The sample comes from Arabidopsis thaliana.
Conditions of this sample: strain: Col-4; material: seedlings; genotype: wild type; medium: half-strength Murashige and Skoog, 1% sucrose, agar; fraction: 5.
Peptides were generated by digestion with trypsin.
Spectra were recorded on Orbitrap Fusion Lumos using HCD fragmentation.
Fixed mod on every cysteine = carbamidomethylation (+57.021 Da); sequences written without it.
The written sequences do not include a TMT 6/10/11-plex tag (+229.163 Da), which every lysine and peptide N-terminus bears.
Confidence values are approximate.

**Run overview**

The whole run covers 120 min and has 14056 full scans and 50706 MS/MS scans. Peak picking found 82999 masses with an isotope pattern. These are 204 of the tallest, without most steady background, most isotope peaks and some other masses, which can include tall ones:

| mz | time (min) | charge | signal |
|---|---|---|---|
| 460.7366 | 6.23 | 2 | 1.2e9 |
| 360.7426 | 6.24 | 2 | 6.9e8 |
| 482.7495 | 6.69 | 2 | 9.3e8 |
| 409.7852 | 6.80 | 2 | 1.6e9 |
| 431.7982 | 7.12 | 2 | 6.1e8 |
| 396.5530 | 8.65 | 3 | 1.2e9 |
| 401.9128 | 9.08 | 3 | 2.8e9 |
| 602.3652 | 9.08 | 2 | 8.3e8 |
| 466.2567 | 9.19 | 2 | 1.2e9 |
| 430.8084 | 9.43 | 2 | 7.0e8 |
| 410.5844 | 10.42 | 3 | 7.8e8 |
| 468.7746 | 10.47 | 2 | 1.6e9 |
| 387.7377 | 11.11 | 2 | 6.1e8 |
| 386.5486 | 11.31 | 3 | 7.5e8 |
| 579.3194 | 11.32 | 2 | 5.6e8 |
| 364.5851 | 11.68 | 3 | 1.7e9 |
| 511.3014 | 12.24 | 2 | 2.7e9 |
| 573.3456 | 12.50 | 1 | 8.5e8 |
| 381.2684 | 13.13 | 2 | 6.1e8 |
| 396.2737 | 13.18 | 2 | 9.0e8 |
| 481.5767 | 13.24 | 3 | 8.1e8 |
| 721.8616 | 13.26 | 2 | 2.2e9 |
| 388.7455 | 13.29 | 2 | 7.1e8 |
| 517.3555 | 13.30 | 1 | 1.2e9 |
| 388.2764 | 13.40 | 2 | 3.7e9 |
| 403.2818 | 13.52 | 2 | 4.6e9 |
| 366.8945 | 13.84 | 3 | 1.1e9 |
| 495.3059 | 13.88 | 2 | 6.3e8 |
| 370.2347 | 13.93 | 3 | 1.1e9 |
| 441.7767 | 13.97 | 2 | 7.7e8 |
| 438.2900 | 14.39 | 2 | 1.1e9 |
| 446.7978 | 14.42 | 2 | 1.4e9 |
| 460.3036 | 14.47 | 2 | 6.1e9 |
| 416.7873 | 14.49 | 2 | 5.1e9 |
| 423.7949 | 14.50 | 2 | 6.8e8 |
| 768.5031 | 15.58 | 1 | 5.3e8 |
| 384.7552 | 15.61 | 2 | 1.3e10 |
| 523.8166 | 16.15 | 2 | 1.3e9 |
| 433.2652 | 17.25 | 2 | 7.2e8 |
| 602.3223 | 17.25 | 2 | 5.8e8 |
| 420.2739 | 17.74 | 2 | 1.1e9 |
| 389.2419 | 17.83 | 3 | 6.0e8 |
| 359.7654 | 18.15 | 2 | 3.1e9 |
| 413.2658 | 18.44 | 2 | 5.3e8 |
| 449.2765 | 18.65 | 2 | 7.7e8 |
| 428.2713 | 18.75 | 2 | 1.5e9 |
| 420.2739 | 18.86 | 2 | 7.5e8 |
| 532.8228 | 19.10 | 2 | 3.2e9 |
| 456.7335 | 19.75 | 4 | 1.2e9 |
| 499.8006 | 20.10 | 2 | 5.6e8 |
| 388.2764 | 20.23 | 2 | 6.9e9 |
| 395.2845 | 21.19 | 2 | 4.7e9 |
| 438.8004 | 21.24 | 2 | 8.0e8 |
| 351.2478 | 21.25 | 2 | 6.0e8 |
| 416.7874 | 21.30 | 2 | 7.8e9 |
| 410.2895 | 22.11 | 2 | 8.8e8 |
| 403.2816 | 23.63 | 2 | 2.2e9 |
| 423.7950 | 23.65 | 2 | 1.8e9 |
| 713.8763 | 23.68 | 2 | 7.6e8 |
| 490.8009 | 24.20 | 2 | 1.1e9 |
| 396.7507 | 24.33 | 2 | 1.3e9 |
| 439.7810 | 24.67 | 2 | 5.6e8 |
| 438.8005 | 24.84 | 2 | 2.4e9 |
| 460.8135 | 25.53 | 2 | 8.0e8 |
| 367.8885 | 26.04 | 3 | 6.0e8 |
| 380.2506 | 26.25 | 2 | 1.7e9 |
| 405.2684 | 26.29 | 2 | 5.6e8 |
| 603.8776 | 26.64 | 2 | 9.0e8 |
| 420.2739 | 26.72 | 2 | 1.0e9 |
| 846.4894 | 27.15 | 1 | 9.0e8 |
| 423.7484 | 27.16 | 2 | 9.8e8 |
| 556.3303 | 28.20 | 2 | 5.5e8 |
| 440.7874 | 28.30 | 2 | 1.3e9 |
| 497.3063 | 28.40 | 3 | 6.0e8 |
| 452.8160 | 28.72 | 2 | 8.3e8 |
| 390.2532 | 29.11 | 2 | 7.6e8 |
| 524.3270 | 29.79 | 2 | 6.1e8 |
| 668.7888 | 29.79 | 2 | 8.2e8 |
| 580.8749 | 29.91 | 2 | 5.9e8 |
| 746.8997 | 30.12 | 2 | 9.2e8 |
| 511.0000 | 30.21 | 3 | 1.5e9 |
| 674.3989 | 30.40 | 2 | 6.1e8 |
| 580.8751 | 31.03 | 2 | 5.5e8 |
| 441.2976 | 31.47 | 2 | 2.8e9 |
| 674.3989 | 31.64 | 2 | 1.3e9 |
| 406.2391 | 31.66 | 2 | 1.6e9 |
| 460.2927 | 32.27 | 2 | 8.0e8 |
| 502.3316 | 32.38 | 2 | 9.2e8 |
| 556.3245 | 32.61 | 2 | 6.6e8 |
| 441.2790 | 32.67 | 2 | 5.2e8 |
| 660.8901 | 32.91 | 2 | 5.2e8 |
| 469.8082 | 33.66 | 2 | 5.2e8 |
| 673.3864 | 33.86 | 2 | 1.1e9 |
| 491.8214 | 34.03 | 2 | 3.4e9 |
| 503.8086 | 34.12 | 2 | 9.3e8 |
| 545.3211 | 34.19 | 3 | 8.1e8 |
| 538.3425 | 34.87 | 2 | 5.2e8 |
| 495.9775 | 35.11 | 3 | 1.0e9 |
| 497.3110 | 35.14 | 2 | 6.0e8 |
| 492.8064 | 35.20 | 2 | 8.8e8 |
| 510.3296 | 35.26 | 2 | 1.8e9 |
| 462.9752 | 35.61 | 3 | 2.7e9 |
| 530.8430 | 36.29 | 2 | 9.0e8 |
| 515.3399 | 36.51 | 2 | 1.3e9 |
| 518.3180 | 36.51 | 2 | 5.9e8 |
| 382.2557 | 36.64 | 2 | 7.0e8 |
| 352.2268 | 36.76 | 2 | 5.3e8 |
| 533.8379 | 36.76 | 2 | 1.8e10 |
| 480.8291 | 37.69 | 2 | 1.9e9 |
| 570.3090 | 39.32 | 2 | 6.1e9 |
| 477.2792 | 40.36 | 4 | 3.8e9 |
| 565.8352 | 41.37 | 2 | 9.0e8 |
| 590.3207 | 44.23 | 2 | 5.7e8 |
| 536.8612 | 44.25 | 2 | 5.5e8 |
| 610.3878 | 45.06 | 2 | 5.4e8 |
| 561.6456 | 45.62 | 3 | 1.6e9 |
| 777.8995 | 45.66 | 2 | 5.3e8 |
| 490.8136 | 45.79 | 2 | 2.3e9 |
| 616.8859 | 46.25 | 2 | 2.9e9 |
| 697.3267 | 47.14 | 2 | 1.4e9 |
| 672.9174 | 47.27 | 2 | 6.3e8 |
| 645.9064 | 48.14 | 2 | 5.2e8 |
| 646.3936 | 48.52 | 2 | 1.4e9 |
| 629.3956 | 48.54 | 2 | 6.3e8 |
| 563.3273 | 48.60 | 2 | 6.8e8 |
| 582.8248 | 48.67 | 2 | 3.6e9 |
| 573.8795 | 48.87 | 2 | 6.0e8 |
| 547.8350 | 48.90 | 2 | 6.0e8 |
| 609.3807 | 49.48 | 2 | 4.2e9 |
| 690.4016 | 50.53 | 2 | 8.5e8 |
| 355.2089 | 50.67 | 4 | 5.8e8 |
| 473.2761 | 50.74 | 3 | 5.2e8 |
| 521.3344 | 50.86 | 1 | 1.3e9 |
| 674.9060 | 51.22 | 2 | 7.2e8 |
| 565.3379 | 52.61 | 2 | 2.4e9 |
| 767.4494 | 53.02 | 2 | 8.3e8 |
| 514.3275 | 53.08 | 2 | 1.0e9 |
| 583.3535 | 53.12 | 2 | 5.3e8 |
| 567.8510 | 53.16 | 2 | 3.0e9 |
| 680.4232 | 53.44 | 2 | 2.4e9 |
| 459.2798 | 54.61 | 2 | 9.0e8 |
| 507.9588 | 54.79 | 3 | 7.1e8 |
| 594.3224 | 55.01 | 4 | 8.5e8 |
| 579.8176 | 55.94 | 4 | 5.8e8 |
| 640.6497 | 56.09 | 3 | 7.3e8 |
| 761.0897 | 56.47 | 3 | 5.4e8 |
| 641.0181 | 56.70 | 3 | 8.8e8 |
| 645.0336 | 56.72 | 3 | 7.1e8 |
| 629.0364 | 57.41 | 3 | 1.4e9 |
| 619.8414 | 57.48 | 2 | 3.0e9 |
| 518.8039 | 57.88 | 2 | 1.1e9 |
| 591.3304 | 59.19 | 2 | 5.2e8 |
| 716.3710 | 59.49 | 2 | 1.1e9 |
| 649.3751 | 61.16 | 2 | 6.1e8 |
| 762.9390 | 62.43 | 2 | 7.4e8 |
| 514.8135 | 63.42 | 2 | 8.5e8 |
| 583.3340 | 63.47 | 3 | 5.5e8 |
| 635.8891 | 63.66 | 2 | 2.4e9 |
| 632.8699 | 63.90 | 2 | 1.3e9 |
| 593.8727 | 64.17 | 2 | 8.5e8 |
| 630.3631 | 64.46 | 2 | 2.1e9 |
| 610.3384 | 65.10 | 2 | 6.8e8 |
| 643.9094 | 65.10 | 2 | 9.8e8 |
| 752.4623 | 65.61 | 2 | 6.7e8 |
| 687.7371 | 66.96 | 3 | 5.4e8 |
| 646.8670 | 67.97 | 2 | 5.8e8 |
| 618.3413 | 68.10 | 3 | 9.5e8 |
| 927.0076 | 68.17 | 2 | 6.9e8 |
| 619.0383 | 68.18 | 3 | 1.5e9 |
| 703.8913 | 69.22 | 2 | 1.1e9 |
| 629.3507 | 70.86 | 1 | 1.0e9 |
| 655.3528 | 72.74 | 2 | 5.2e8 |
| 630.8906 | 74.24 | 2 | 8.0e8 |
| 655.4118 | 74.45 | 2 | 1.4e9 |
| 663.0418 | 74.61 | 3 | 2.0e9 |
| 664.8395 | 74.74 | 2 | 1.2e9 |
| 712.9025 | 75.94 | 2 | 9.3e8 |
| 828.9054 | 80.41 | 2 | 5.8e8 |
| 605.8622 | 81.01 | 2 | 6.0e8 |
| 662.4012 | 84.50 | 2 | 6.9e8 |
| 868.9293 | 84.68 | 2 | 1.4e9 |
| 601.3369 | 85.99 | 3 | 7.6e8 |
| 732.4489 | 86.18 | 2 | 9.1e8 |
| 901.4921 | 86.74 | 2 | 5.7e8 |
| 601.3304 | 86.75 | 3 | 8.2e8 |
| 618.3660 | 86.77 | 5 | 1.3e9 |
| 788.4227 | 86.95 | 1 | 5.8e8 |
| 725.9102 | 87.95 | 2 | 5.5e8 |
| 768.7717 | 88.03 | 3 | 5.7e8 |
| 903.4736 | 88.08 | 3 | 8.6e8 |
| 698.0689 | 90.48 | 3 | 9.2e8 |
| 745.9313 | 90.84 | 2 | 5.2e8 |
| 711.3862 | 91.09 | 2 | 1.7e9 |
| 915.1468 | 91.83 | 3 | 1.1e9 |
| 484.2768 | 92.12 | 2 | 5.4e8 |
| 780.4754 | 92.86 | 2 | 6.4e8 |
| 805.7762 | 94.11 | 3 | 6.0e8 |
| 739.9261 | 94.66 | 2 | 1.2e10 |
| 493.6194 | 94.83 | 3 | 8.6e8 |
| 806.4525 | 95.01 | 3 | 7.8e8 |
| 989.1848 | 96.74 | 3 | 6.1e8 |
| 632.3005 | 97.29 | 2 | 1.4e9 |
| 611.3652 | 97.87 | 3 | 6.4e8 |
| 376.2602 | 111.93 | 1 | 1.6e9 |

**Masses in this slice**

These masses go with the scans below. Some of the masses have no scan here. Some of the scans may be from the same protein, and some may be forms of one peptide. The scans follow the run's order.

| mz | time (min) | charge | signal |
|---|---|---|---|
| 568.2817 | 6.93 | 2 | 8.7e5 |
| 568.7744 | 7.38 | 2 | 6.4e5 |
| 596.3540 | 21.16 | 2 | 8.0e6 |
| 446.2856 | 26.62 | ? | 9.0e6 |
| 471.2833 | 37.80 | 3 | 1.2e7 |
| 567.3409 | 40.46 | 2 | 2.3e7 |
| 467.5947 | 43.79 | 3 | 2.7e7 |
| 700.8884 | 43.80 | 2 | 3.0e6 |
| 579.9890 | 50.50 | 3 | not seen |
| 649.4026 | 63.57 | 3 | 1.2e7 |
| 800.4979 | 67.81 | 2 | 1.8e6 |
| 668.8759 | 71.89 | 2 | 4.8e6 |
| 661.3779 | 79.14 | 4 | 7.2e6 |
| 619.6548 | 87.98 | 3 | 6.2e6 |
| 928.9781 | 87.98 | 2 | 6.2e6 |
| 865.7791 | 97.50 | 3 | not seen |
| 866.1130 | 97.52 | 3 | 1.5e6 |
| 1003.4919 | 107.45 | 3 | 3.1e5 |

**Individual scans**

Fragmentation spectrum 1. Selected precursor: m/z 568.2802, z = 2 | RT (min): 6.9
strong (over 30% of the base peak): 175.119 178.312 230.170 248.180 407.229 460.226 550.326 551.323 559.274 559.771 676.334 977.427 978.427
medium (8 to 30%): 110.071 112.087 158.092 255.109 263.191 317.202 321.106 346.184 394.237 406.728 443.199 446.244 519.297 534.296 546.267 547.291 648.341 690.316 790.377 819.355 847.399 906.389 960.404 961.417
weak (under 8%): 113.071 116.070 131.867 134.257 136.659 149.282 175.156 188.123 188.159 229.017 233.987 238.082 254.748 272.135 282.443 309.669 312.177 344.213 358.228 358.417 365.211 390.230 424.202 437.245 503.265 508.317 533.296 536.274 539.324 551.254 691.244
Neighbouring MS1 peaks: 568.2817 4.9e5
Annotation:
y(1): 175.119
whole tag: 230.170
b(4): 676.334
y(4): 460.226
parent-NH3^2: 559.771
parent-H2O^2: 559.274
b(6): 847.399
y(6): 690.316
y(1)-NH3: 158.092
b(5): 790.377
b(3): 547.291
b(2): 446.244
y(7): 819.355
b(1): 317.202
immonium R-NH3: 112.087
a(4): 648.341
a(3): 519.297
y(3): 346.184
y(4)-NH3: 443.199
y(2)-NH3: 272.135
Likeliest peptide: SETENGNR - very high

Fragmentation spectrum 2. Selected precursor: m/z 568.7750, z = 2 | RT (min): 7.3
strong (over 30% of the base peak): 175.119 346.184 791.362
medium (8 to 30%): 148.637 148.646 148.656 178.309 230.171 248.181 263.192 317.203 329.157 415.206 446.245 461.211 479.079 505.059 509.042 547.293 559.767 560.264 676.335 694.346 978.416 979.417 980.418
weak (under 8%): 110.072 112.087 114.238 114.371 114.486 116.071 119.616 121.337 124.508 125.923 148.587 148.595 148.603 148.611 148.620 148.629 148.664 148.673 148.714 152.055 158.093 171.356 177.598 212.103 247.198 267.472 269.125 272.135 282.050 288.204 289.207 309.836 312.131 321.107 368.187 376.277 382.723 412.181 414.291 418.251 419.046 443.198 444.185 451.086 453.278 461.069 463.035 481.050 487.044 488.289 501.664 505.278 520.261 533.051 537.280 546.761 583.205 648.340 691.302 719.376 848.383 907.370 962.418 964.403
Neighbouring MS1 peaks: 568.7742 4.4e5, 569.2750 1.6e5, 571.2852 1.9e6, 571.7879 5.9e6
Against scan 1, this peptide measures about 0.99 Da heavier. Recurring here: that scan's b(1), b(2), b(3), b(4), y(1) and y(3). Moved by the same mass: scan 1's b(5) to 791.362, b(6) to 848.383, y(4) to 461.211, y(6) to 691.302.
Annotation:
y(3): 346.184
b(5): 791.362
y(1): 175.119
whole tag: 230.171
y(4): 461.211
b(4): 676.335
b(2): 446.245
y(3)-NH3: 329.157
parent-NH3^2: 560.264
b(3): 547.293
parent-H2O^2: 559.767
b(1): 317.203
immonium R-NH3: 112.087
b(6): 848.383
y(4)-H2O: 443.198
y(6): 691.302
y(1)-NH3: 158.093
a(4): 648.340
y(4)-NH3: 444.185
a(2): 418.251
y(2)-NH3: 272.135
a(1): 289.207
Likeliest peptide: SETEN[Deamidated]GNR - very high

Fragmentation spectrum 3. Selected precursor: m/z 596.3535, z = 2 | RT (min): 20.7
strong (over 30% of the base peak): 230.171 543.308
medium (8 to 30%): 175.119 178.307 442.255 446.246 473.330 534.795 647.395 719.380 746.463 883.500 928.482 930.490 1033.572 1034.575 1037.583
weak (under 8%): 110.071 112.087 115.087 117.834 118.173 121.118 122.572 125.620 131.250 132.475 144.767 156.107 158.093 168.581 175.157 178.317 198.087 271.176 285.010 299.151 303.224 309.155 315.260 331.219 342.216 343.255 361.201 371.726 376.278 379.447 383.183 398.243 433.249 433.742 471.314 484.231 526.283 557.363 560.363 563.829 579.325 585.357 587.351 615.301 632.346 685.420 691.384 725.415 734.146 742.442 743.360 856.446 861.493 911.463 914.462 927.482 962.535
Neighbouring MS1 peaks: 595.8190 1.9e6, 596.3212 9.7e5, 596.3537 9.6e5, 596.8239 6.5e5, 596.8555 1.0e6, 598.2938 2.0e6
Annotation:
whole tag: 230.171
b(2): 446.246
y(2): 473.330
y(4): 647.395
b(5): 719.380
y(5): 746.463
b(4): 632.346
parent-H2O^2: 587.351
y(3): 560.363
y(6): 861.493
y(1): 376.278
a(5): 691.384
b(1): 331.219
a(1): 303.224
Likeliest peptide: TDVSSPK - very high

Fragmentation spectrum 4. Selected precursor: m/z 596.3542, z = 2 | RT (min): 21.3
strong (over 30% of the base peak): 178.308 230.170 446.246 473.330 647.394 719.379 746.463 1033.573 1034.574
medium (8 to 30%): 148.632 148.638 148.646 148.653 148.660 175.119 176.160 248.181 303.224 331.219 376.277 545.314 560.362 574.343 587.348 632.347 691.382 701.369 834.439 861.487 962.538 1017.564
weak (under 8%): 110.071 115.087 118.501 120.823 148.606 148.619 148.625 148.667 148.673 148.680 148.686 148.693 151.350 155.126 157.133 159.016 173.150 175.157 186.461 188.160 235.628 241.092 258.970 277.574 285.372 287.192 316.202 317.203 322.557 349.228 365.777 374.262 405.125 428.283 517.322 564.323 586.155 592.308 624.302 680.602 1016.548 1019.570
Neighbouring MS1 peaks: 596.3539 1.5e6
Same precursor as scan 3. Shared peaks include that scan's b(4), b(5), y(1), y(2), y(3), y(4), y(5) and y(6).
Annotation:
whole tag: 230.170
b(2): 446.246
y(2): 473.330
b(5): 719.379
y(4): 647.394
y(5): 746.463
b(3): 545.314
b(4): 632.347
y(3): 560.362
y(1): 376.277
b(1): 331.219
parent-H2O^2: 587.348
y(6): 861.487
a(5): 691.382
b(5)-H2O: 701.369
a(1): 303.224
a(3): 517.322
Likeliest peptide: TDVSSPK - very high

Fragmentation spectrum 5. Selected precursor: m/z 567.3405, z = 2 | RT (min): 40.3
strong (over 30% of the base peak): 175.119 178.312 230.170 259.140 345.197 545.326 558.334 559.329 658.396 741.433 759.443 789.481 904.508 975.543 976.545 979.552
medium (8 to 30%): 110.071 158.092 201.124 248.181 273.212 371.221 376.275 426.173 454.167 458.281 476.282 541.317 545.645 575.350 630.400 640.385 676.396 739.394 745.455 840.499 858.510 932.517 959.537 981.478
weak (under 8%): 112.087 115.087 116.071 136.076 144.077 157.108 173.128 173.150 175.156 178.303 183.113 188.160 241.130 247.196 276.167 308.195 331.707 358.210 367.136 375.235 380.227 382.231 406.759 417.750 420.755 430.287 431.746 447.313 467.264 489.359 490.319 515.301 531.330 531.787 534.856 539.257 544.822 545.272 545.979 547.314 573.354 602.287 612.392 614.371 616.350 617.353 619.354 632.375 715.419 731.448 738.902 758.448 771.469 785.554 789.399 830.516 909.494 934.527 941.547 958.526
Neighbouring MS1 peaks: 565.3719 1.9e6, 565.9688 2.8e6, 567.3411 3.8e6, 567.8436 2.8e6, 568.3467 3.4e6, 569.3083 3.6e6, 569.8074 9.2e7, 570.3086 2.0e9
Annotation:
y(1): 175.119
b(5): 759.443
y(7): 789.481
whole tag: 230.170
b(3): 559.329
b(4): 658.396
b(1): 345.197
parent-H2O^2: 558.334
b(5)-H2O: 741.433
y(2)-NH3: 259.140
b(2): 458.281
y(6): 676.396
b(6): 858.510
b(6)-H2O: 840.499
y(1)-NH3: 158.092
y(5): 575.350
b(3)-H2O: 541.317
y(4): 476.282
internal TV: 201.124
a(4): 630.400
b(4)-H2O: 640.385
y(2): 276.167
a(5): 731.448
immonium R-NH3: 112.087
y(3)-NH3: 358.210
y(3): 375.235
a(2): 430.287
internal TV-CO: 173.128
internal TV-H2O: 183.113
a(3): 531.330
b(7)-H2O: 941.547
a(6): 830.516
y(7)-H2O: 771.469
y(1)-H2O: 157.108
Likeliest peptide: DLTVTVTR - very high

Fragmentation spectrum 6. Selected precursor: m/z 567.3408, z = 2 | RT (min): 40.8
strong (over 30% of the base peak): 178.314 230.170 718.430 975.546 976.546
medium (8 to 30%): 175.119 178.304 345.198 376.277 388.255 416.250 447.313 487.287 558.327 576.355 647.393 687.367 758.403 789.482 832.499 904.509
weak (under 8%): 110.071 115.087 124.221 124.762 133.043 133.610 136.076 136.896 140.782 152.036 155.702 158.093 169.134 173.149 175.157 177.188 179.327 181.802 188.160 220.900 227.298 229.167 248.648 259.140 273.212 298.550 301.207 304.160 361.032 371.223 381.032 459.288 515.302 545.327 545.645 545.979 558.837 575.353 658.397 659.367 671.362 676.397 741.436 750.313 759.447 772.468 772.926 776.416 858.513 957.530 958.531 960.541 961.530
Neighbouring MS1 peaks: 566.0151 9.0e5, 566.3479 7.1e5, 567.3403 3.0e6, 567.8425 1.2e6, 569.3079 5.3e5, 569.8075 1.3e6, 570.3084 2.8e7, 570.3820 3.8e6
Same precursor as scan 5. The peaks in common include that scan's b(1), b(4), b(5), b(6), y(1), y(5), y(6) and y(7).
Annotation:
whole tag: 230.170
y(1): 175.119
y(7): 789.482
b(1): 345.198
b(5): 759.447
b(5)-H2O: 741.436
y(2)-NH3: 259.140
b(4): 658.397
y(6): 676.397
b(6): 858.513
y(6)-NH3: 659.367
y(5): 575.353
y(1)-NH3: 158.093
Likeliest peptide: DLTVTVTR - high

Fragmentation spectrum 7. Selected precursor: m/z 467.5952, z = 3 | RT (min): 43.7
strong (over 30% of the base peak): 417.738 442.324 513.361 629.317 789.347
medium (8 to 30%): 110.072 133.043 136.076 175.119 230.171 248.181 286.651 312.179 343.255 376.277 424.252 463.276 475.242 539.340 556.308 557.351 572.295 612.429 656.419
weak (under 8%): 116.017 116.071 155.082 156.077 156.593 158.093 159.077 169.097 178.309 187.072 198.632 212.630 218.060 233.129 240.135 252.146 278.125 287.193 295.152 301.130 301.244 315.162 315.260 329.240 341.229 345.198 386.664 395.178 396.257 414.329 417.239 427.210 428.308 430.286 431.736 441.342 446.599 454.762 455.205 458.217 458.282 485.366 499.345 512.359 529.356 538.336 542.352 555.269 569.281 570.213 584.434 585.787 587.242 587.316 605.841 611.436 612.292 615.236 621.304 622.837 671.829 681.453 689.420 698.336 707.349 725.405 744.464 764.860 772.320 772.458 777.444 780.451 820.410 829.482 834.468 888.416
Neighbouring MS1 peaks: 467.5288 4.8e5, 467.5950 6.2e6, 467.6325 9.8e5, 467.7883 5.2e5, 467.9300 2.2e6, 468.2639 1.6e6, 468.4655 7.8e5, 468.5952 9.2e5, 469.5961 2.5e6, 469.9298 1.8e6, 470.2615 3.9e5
Annotation:
b(3): 513.361
y(5): 629.317
b(2): 442.324
y(6): 789.347
b(4): 612.429
y(4): 572.295
y(1): 175.119
immonium C(cam): 133.043
b(1): 343.255
immonium H: 110.072
whole tag: 230.171
immonium Y: 136.076
y(3): 475.242
y(2): 312.179
y(4)^2: 286.651
y(6)-NH3: 772.320
a(3): 485.366
y(5)^2: 315.162
y(6)-NH3^2: 386.664
a(1): 315.260
a(4): 584.434
y(2)-NH3: 295.152
y(6)^2: 395.178
a(2): 414.329
y(5)-NH3: 612.292
b(6): 829.482
y(7): 888.416
b(5): 772.458
y(4)-NH3: 555.269
y(1)-NH3: 158.093
y(3)-NH3: 458.217
a(5): 744.464
internal YH: 301.130
internal GPYH: 455.205
internal CG: 218.060
internal GP: 155.082
y(2)^2: 156.593
Likeliest peptide: LVAVCGPYHR - very high

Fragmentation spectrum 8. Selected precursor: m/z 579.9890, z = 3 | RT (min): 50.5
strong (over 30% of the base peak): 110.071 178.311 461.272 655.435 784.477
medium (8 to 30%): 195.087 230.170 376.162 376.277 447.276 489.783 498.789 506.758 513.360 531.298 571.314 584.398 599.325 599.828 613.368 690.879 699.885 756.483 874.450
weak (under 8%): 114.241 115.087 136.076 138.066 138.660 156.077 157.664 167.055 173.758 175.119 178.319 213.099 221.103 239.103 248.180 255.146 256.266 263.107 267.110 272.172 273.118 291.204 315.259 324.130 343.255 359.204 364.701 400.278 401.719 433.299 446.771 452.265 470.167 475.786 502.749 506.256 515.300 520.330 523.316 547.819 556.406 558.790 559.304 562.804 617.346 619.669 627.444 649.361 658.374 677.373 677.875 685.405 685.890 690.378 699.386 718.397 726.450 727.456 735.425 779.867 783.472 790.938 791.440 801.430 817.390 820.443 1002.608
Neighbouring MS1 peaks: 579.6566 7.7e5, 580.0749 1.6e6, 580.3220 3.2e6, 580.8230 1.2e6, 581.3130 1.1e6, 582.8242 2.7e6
Annotation:
immonium H: 110.071
whole tag: 230.170
y(5): 613.368
b(6): 874.450
b(7)^2 M+1: 506.758
y(12)^2 M+1: 690.879
y(6) M+1: 727.456
y(1): 175.119
y(6): 726.450
b(3): 559.304
y(12)^2: 690.378
b(7)^2: 506.256
b(4): 658.374
b(8)^2: 562.804
y(2)-NH3: 255.146
y(2): 272.172
Likeliest peptide: QSNVSEHLVEIPR picked at isotope +1 - low

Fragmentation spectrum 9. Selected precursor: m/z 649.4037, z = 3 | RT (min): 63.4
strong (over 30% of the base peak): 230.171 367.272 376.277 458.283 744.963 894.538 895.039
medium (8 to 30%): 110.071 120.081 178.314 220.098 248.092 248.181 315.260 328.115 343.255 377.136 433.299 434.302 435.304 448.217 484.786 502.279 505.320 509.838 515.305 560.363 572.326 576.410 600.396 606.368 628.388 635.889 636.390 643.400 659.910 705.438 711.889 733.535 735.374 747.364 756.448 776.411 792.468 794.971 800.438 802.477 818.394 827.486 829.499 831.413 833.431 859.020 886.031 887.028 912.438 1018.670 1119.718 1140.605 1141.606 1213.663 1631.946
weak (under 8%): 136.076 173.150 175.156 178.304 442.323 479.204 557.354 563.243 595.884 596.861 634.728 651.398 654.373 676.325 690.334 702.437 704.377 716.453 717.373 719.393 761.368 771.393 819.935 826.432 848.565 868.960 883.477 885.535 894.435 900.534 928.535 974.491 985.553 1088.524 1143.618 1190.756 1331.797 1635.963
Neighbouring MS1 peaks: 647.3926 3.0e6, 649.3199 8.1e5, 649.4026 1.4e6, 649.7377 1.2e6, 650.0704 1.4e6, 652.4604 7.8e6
Annotation:
whole tag: 230.171
y(2)^2: 367.272
b(2): 458.283
y(10)^2: 744.963
y(1): 376.277
b(10): 1213.663
y(11)^2: 802.477
b(4): 628.388
b(1): 343.255
b(5): 756.448
y(6)^2: 560.363
a(1): 315.260
parent-H2O^3: 643.400
y(5)^2: 509.838
y(5): 1018.670
y(6): 1119.718
y(8)^2: 659.910
b(6): 827.486
y(2): 733.535
a(4): 600.396
b(3): 515.305
b(8): 985.553
y(7)^2: 595.884
b(7): 928.535
y(7): 1190.756
y(3): 848.565
a(7): 900.534
y(8)-NH3^2: 651.398
y(9)^2: 716.453
Likeliest peptide: IDGIQATGLDKK - very high

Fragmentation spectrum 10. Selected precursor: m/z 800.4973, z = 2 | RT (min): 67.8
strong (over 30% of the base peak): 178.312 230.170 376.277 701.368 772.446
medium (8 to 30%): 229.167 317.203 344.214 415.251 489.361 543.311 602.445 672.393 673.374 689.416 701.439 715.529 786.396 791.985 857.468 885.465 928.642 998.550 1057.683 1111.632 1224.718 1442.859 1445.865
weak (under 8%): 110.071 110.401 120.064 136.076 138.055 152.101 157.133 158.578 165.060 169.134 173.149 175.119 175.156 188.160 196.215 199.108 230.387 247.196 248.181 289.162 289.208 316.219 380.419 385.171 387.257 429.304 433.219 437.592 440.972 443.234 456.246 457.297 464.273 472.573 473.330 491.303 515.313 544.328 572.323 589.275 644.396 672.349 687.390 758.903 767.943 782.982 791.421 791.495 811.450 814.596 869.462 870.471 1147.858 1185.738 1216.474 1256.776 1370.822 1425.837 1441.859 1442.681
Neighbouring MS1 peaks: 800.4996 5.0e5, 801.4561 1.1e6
Annotation:
whole tag: 230.170
y(1): 376.277
b(7): 998.550
y(2): 489.361
b(6): 885.465
b(8): 1111.632
parent-NH3^2: 791.985
b(5): 786.396
y(3): 602.445
b(1): 344.214
y(4): 715.529
b(3): 543.311
b(2): 415.251
b(9): 1224.718
y(6): 928.642
a(6): 857.468
y(7): 1057.683
b(4): 672.349
y(9): 1256.776
a(1): 316.219
y(5): 814.596
a(2): 387.257
parent-H2O^2: 791.495
a(3): 515.313
y(8): 1185.738
internal ENVL: 456.246
Likeliest peptide: NAQENVLILK - very high

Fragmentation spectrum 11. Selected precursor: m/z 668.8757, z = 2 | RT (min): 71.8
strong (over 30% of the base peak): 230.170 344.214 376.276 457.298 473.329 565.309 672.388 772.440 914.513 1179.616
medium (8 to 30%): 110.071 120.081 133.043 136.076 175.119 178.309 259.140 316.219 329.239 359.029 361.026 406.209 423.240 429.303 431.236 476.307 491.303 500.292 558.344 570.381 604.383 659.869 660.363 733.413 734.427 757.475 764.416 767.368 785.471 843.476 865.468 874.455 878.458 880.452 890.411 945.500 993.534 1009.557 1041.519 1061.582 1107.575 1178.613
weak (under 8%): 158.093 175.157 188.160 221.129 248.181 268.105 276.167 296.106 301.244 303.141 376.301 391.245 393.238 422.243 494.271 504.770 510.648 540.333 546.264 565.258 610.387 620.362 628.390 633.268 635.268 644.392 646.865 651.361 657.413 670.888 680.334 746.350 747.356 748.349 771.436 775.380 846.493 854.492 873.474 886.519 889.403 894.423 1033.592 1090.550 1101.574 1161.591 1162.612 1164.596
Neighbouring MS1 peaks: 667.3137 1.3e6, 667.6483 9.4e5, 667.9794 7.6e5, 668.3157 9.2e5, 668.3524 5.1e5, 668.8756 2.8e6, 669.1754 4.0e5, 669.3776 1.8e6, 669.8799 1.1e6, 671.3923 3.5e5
Annotation:
y(5): 565.309
b(5): 772.440
whole tag: 230.170
b(7): 914.513
b(2): 457.298
b(1): 344.214
y(1): 175.119
b(6): 843.476
parent-NH3^2: 660.363
y(8): 880.452
immonium F: 120.081
y(9): 993.534
b(3): 570.381
y(7): 767.368
a(2): 429.303
b(8): 1061.582
y(2)-NH3: 259.140
parent-H2O^2: 659.869
y(3)-NH3: 406.209
a(1): 316.219
y(1)-NH3: 158.093
y(6): 680.334
b(4): 657.413
y(4): 494.271
y(2): 276.167
a(8): 1033.592
a(7): 886.519
Likeliest peptide: NLLSDAAFTR - very high

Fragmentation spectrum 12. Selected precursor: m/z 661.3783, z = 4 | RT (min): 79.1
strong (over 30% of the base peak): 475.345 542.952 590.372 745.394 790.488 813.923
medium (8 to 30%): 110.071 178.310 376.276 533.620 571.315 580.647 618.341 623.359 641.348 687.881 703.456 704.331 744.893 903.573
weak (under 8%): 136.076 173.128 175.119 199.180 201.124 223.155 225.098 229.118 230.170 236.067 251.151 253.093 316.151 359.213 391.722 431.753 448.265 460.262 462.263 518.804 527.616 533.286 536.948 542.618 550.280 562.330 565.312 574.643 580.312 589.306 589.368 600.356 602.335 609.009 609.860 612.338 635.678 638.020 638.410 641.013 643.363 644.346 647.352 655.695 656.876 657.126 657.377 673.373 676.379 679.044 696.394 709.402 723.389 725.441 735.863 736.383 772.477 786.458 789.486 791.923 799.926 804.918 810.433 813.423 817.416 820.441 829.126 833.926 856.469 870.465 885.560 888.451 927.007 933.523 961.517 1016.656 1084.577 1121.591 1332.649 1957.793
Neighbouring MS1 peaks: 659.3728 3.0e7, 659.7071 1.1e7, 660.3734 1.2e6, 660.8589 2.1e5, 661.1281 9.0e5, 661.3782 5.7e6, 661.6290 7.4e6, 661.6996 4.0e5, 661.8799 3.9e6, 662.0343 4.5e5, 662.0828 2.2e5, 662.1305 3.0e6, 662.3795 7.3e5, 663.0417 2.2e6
Annotation:
b(9)^2: 745.394
b(10)^3: 542.952
y(5): 790.488
y(3): 590.372
b(10)^2: 813.923
y(2): 475.345
y(6): 903.573
b(11)^3: 580.647
immonium H: 110.071
y(1): 376.276
b(4): 704.331
y(4): 703.456
b(12)^3: 618.341
b(8)^2: 687.881
b(7)^2: 623.359
whole tag: 230.170
b(13)^3: 647.352
b(15)^3: 723.389
b(11)^2: 870.465
internal AKED: 673.373
b(5): 817.416
b(10)-H2O^2: 804.918
parent-NH3^4 M+1: 657.377
y(7): 1016.656
internal KED: 602.335
parent-NH3^4: 657.126
y(5)-H2O: 772.477
b(3): 589.306
parent-H2O^4: 656.876
internal DH-CO: 225.098
internal LS-CO: 173.128
internal LS: 201.124
y(6)-H2O: 885.560
b(13)-H2O^2: 961.517
b(2): 460.262
b(1): 359.213
internal HL: 251.151
b(9)-H2O^2: 736.383
internal DH: 253.093
internal HL-CO: 223.155
b(6): 888.451
b(12)^2: 927.007
b(15)^2: 1084.577
internal SID: 316.151
internal DI: 229.118
Likeliest peptide: ETEDIAKEDHLLSIDVK - very high

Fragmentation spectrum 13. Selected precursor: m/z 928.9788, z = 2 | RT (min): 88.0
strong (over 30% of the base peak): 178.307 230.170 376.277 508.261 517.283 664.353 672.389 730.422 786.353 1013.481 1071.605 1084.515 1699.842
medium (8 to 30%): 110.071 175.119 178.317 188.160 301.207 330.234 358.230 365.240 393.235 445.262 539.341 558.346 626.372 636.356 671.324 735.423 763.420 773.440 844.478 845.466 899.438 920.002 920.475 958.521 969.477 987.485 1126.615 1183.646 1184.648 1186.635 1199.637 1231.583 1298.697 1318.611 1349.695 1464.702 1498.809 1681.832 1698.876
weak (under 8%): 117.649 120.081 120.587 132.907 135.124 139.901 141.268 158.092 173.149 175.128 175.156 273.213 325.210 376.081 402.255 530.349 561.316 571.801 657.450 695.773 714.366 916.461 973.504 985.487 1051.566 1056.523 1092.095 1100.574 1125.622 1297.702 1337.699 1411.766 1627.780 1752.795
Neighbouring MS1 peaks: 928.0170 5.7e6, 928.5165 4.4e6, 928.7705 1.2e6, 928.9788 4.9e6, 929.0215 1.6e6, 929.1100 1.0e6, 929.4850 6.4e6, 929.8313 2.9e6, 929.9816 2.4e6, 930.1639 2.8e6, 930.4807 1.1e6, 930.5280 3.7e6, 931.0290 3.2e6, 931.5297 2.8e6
Annotation:
whole tag: 230.170
b(4): 786.353
b(2): 508.261
y(1): 376.277
b(6): 1013.481
y(7): 1071.605
b(7): 1084.515
y(3): 626.372
y(2): 539.341
y(4): 773.440
y(6): 958.521
b(5): 899.438
y(9): 1349.695
y(5): 844.478
b(1): 393.235
a(1): 365.240
y(8): 1186.635
b(3): 671.324
b(8): 1231.583
b(9): 1318.611
a(6): 985.487
a(7): 1056.523
immonium F: 120.081
Likeliest peptide: YDYDLNAFSYK - very high
Probable second peptide in the scan: QSLNPLQDVAANISR [z=2] - y(1) 175.119, b(2) 445.262, b(3) 558.346, b(4) 672.389, y(7) 730.422, y(9) 973.504, y(11) 1183.646

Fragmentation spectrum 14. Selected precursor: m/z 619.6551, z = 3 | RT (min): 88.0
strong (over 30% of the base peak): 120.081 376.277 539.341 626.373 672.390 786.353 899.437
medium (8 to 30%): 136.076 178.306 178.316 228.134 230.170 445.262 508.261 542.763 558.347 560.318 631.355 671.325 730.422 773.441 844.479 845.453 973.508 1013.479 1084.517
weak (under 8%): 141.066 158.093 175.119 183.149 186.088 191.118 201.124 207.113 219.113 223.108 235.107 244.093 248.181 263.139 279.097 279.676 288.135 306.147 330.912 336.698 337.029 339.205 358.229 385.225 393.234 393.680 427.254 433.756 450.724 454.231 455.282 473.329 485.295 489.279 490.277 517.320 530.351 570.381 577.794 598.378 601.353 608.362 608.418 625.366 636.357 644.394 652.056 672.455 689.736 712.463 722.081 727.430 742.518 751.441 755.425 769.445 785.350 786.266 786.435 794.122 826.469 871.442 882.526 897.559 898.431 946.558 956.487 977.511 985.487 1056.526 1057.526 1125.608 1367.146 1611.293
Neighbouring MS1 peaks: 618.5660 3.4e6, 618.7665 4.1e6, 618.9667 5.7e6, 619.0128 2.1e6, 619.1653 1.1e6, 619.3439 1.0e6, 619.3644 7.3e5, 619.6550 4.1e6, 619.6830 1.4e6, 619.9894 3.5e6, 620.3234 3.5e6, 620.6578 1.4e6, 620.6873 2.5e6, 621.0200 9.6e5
Same neutral mass as scan 13, at another charge and at about the same time. Recurring here: that scan's b(5), b(6), b(7), y(1), y(2), y(3), y(4) and y(5).
Annotation:
b(4): 786.353
y(3): 626.373
y(2): 539.341
y(1): 376.277
b(5): 899.437
immonium F: 120.081
b(6): 1013.479
y(4): 773.441
b(2): 508.261
b(7): 1084.517
whole tag: 230.170
b(3): 671.325
immonium Y: 136.076
y(5): 844.479
internal LN: 228.134
a(5): 871.442
internal AF-CO: 191.118
a(6): 985.487
internal NA: 186.088
y(3)-H2O: 608.362
b(1): 393.234
y(5)-H2O: 826.469
internal NA-CO: 158.093
a(7) M+1: 1057.526
internal FS-CO: 207.113
a(7): 1056.526
y(4)-H2O: 755.425
internal AF: 219.113
internal AFS-H2O: 288.135
internal DY: 279.097
internal AFS: 306.147
internal FS: 235.107
Likeliest peptide: YDYDLNAFSYK - very high
Probable second peptide in the scan: QSLNPLQDVAANISR [z=3] - y(1) 175.119, b(2) 445.262, y(4) 489.279, b(3) 558.347, y(5) 560.318, y(6) 631.355, b(4) 672.390, y(7) 730.422, b(5) 769.445, y(8) 845.453, b(6) 882.526, y(9) 973.508, b(8) 1125.608

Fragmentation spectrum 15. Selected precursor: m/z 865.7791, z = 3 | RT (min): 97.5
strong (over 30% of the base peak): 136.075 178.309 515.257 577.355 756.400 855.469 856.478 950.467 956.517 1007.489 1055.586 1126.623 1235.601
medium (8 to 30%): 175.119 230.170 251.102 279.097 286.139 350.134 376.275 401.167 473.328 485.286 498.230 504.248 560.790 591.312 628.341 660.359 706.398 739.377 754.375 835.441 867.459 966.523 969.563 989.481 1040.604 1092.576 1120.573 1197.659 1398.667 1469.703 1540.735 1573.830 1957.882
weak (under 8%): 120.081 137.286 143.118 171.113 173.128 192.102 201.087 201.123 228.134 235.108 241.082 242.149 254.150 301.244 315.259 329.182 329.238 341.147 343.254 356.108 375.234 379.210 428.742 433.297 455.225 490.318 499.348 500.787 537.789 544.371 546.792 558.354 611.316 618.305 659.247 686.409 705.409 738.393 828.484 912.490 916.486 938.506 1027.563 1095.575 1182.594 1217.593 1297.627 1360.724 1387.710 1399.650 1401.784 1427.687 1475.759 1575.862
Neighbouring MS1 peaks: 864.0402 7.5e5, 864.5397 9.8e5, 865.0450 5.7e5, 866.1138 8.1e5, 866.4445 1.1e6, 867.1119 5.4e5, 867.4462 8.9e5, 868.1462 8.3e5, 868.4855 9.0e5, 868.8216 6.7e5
Annotation:
immonium Y: 136.075
b(6): 856.478
b(4): 660.359
whole tag: 230.170
y(1): 175.119
y(7): 867.459
b(7): 969.563
y(6): 754.375
y(5): 591.312
y(8): 966.523
b(8): 1040.604
b(1): 329.238
y(3): 375.234
y(9): 1095.575
a(6): 828.484
y(11): 1297.627
y(10): 1182.594
a(1): 301.244
Likeliest peptide: VMAEPVLAEEDSEVLYSETVR - very high

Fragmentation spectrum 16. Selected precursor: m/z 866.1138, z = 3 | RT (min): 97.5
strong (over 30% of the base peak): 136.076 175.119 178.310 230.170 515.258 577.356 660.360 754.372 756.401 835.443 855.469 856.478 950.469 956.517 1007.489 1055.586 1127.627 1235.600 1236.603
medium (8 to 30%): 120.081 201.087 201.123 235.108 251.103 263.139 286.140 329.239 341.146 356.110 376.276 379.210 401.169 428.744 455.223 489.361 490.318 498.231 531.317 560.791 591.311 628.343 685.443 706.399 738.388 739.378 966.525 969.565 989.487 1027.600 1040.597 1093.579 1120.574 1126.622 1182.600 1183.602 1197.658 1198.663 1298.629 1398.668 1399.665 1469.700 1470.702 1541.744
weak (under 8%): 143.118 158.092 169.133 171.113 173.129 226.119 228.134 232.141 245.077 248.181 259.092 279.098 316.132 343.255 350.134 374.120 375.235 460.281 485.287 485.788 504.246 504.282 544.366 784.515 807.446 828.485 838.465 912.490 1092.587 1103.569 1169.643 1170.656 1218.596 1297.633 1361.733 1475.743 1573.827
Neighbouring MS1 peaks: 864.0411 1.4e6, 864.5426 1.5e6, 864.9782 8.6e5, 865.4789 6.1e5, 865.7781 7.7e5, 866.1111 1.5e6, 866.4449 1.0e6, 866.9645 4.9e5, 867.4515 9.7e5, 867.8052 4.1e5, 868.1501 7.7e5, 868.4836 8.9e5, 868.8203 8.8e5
Annotation:
immonium Y: 136.076
b(6): 856.478
b(4): 660.360
y(1): 175.119
whole tag: 230.170
y(6): 754.372
b(7): 969.565
y(5): 591.311
y(8): 966.525
y(10) M+1: 1183.602
b(8): 1040.597
internal EED-H2O: 356.110
b(1): 329.239
b(3): 531.317
y(10): 1182.600
y(11) M+1: 1298.629
a(6): 828.485
y(3): 375.235
b(2): 460.281
y(4): 504.282
b(6)-H2O: 838.465
b(9) M+1: 1170.656
y(11): 1297.633
b(9): 1169.643
internal EED: 374.120
y(1)-NH3: 158.092
Likeliest peptide: VMAEPVLAEEDSEVLYSETVR picked at isotope +1 - very high

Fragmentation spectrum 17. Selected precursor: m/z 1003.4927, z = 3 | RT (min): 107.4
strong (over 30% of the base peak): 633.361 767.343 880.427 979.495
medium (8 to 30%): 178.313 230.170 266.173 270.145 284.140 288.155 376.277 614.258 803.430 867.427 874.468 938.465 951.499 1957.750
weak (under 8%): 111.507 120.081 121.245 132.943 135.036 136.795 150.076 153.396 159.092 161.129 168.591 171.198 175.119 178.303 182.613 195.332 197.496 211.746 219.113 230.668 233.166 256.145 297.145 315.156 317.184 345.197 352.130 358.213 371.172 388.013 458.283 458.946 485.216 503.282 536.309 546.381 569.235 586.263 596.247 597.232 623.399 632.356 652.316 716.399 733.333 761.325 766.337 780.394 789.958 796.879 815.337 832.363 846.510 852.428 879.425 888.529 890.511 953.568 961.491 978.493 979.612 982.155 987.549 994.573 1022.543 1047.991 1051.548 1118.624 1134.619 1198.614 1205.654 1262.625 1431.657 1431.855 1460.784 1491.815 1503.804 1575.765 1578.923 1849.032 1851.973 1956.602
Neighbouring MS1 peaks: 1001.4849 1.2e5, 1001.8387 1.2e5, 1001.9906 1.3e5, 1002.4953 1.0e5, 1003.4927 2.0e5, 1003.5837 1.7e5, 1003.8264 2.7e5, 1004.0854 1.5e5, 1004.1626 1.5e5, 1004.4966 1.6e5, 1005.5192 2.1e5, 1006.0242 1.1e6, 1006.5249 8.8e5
Annotation:
b(7): 979.495
y(3): 633.361
b(6): 880.427
b(5): 767.343
internal PWSNE: 614.258
y(6)-CH4SO: 874.468
y(5)-CH4SO: 803.430
whole tag: 230.170
y(1): 376.277
y(6): 938.465
y(5): 867.427
a(7): 951.499
internal PW: 284.140
y(8)-CH4SO: 1134.619
y(7)-CH4SO: 987.549
y(4)-CH4SO: 716.399
internal PW-CO: 256.145
y(2): 536.309
y(4): 780.394
internal PWS: 371.172
internal PWSN: 485.216
internal PWSNEF: 761.325
y(3)^2: 317.184
y(9)-CH4SO: 1205.654
y(8): 1198.614
b(9): 1262.625
a(6): 852.428
b(7)-H2O: 961.491
y(7): 1051.548
b(4): 652.316
immonium F: 120.081
parent-CH4SO^3: 982.155
b(1): 345.197
internal FA: 219.113
immonium W: 159.092
Likeliest peptide: DGSYDLVPWSNEFAFIASM[Oxidation]PCK - very high

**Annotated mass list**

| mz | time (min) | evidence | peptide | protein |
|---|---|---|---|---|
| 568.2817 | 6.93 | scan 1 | SETENGNR | REC1 |
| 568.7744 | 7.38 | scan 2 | SETEN[Deamidated]GNR | REC1 |
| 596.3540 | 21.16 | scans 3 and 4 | TDVSSPK | REC1 |
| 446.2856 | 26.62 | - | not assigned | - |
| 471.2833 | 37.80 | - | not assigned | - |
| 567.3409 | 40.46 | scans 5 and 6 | DLTVTVTR | REC1 |
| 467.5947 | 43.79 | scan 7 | LVAVCGPYHR | REC1 (or a close relative) |
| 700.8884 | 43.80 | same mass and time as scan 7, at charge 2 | LVAVCGPYHR | REC1 (or a close relative) |
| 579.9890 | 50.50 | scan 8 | QSNVSEHLVEIPR picked at isotope +1 (uncertain) | REC1, if the peptide is right |
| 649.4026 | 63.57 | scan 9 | IDGIQATGLDKK | REC1 |
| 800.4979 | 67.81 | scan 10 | NAQENVLILK | REC1 |
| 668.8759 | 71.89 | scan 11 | NLLSDAAFTR | REC1 |
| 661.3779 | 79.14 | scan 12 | ETEDIAKEDHLLSIDVK | REC1 |
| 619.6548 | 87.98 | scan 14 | YDYDLNAFSYK | REC1 |
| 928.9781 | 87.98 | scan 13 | YDYDLNAFSYK | REC1 |
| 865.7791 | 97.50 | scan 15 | VMAEPVLAEEDSEVLYSETVR | REC1 |
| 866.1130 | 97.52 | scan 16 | VMAEPVLAEEDSEVLYSETVR picked at isotope +1 | REC1 |
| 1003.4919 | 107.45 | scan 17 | DGSYDLVPWSNEFAFIASM[Oxidation]PCK | REC1 |

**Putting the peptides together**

- Scans 1, 2, 3, 4, 5, 6, 7, 9, 10, 11, 12, 13, 14, 15, 16 and 17: 11 peptides of Protein REDUCED CHLOROPLAST COVERAGE 1 (REC1, F4HS99). These scans cover residues 200-216, 318-339, 373-401, 414-425, 602-608, 638-657, 808-818, 910-919 and 1733-1740 of its 1797 residues. 1 of the peptides could also come from a close relative. Scan 8 may belong here too.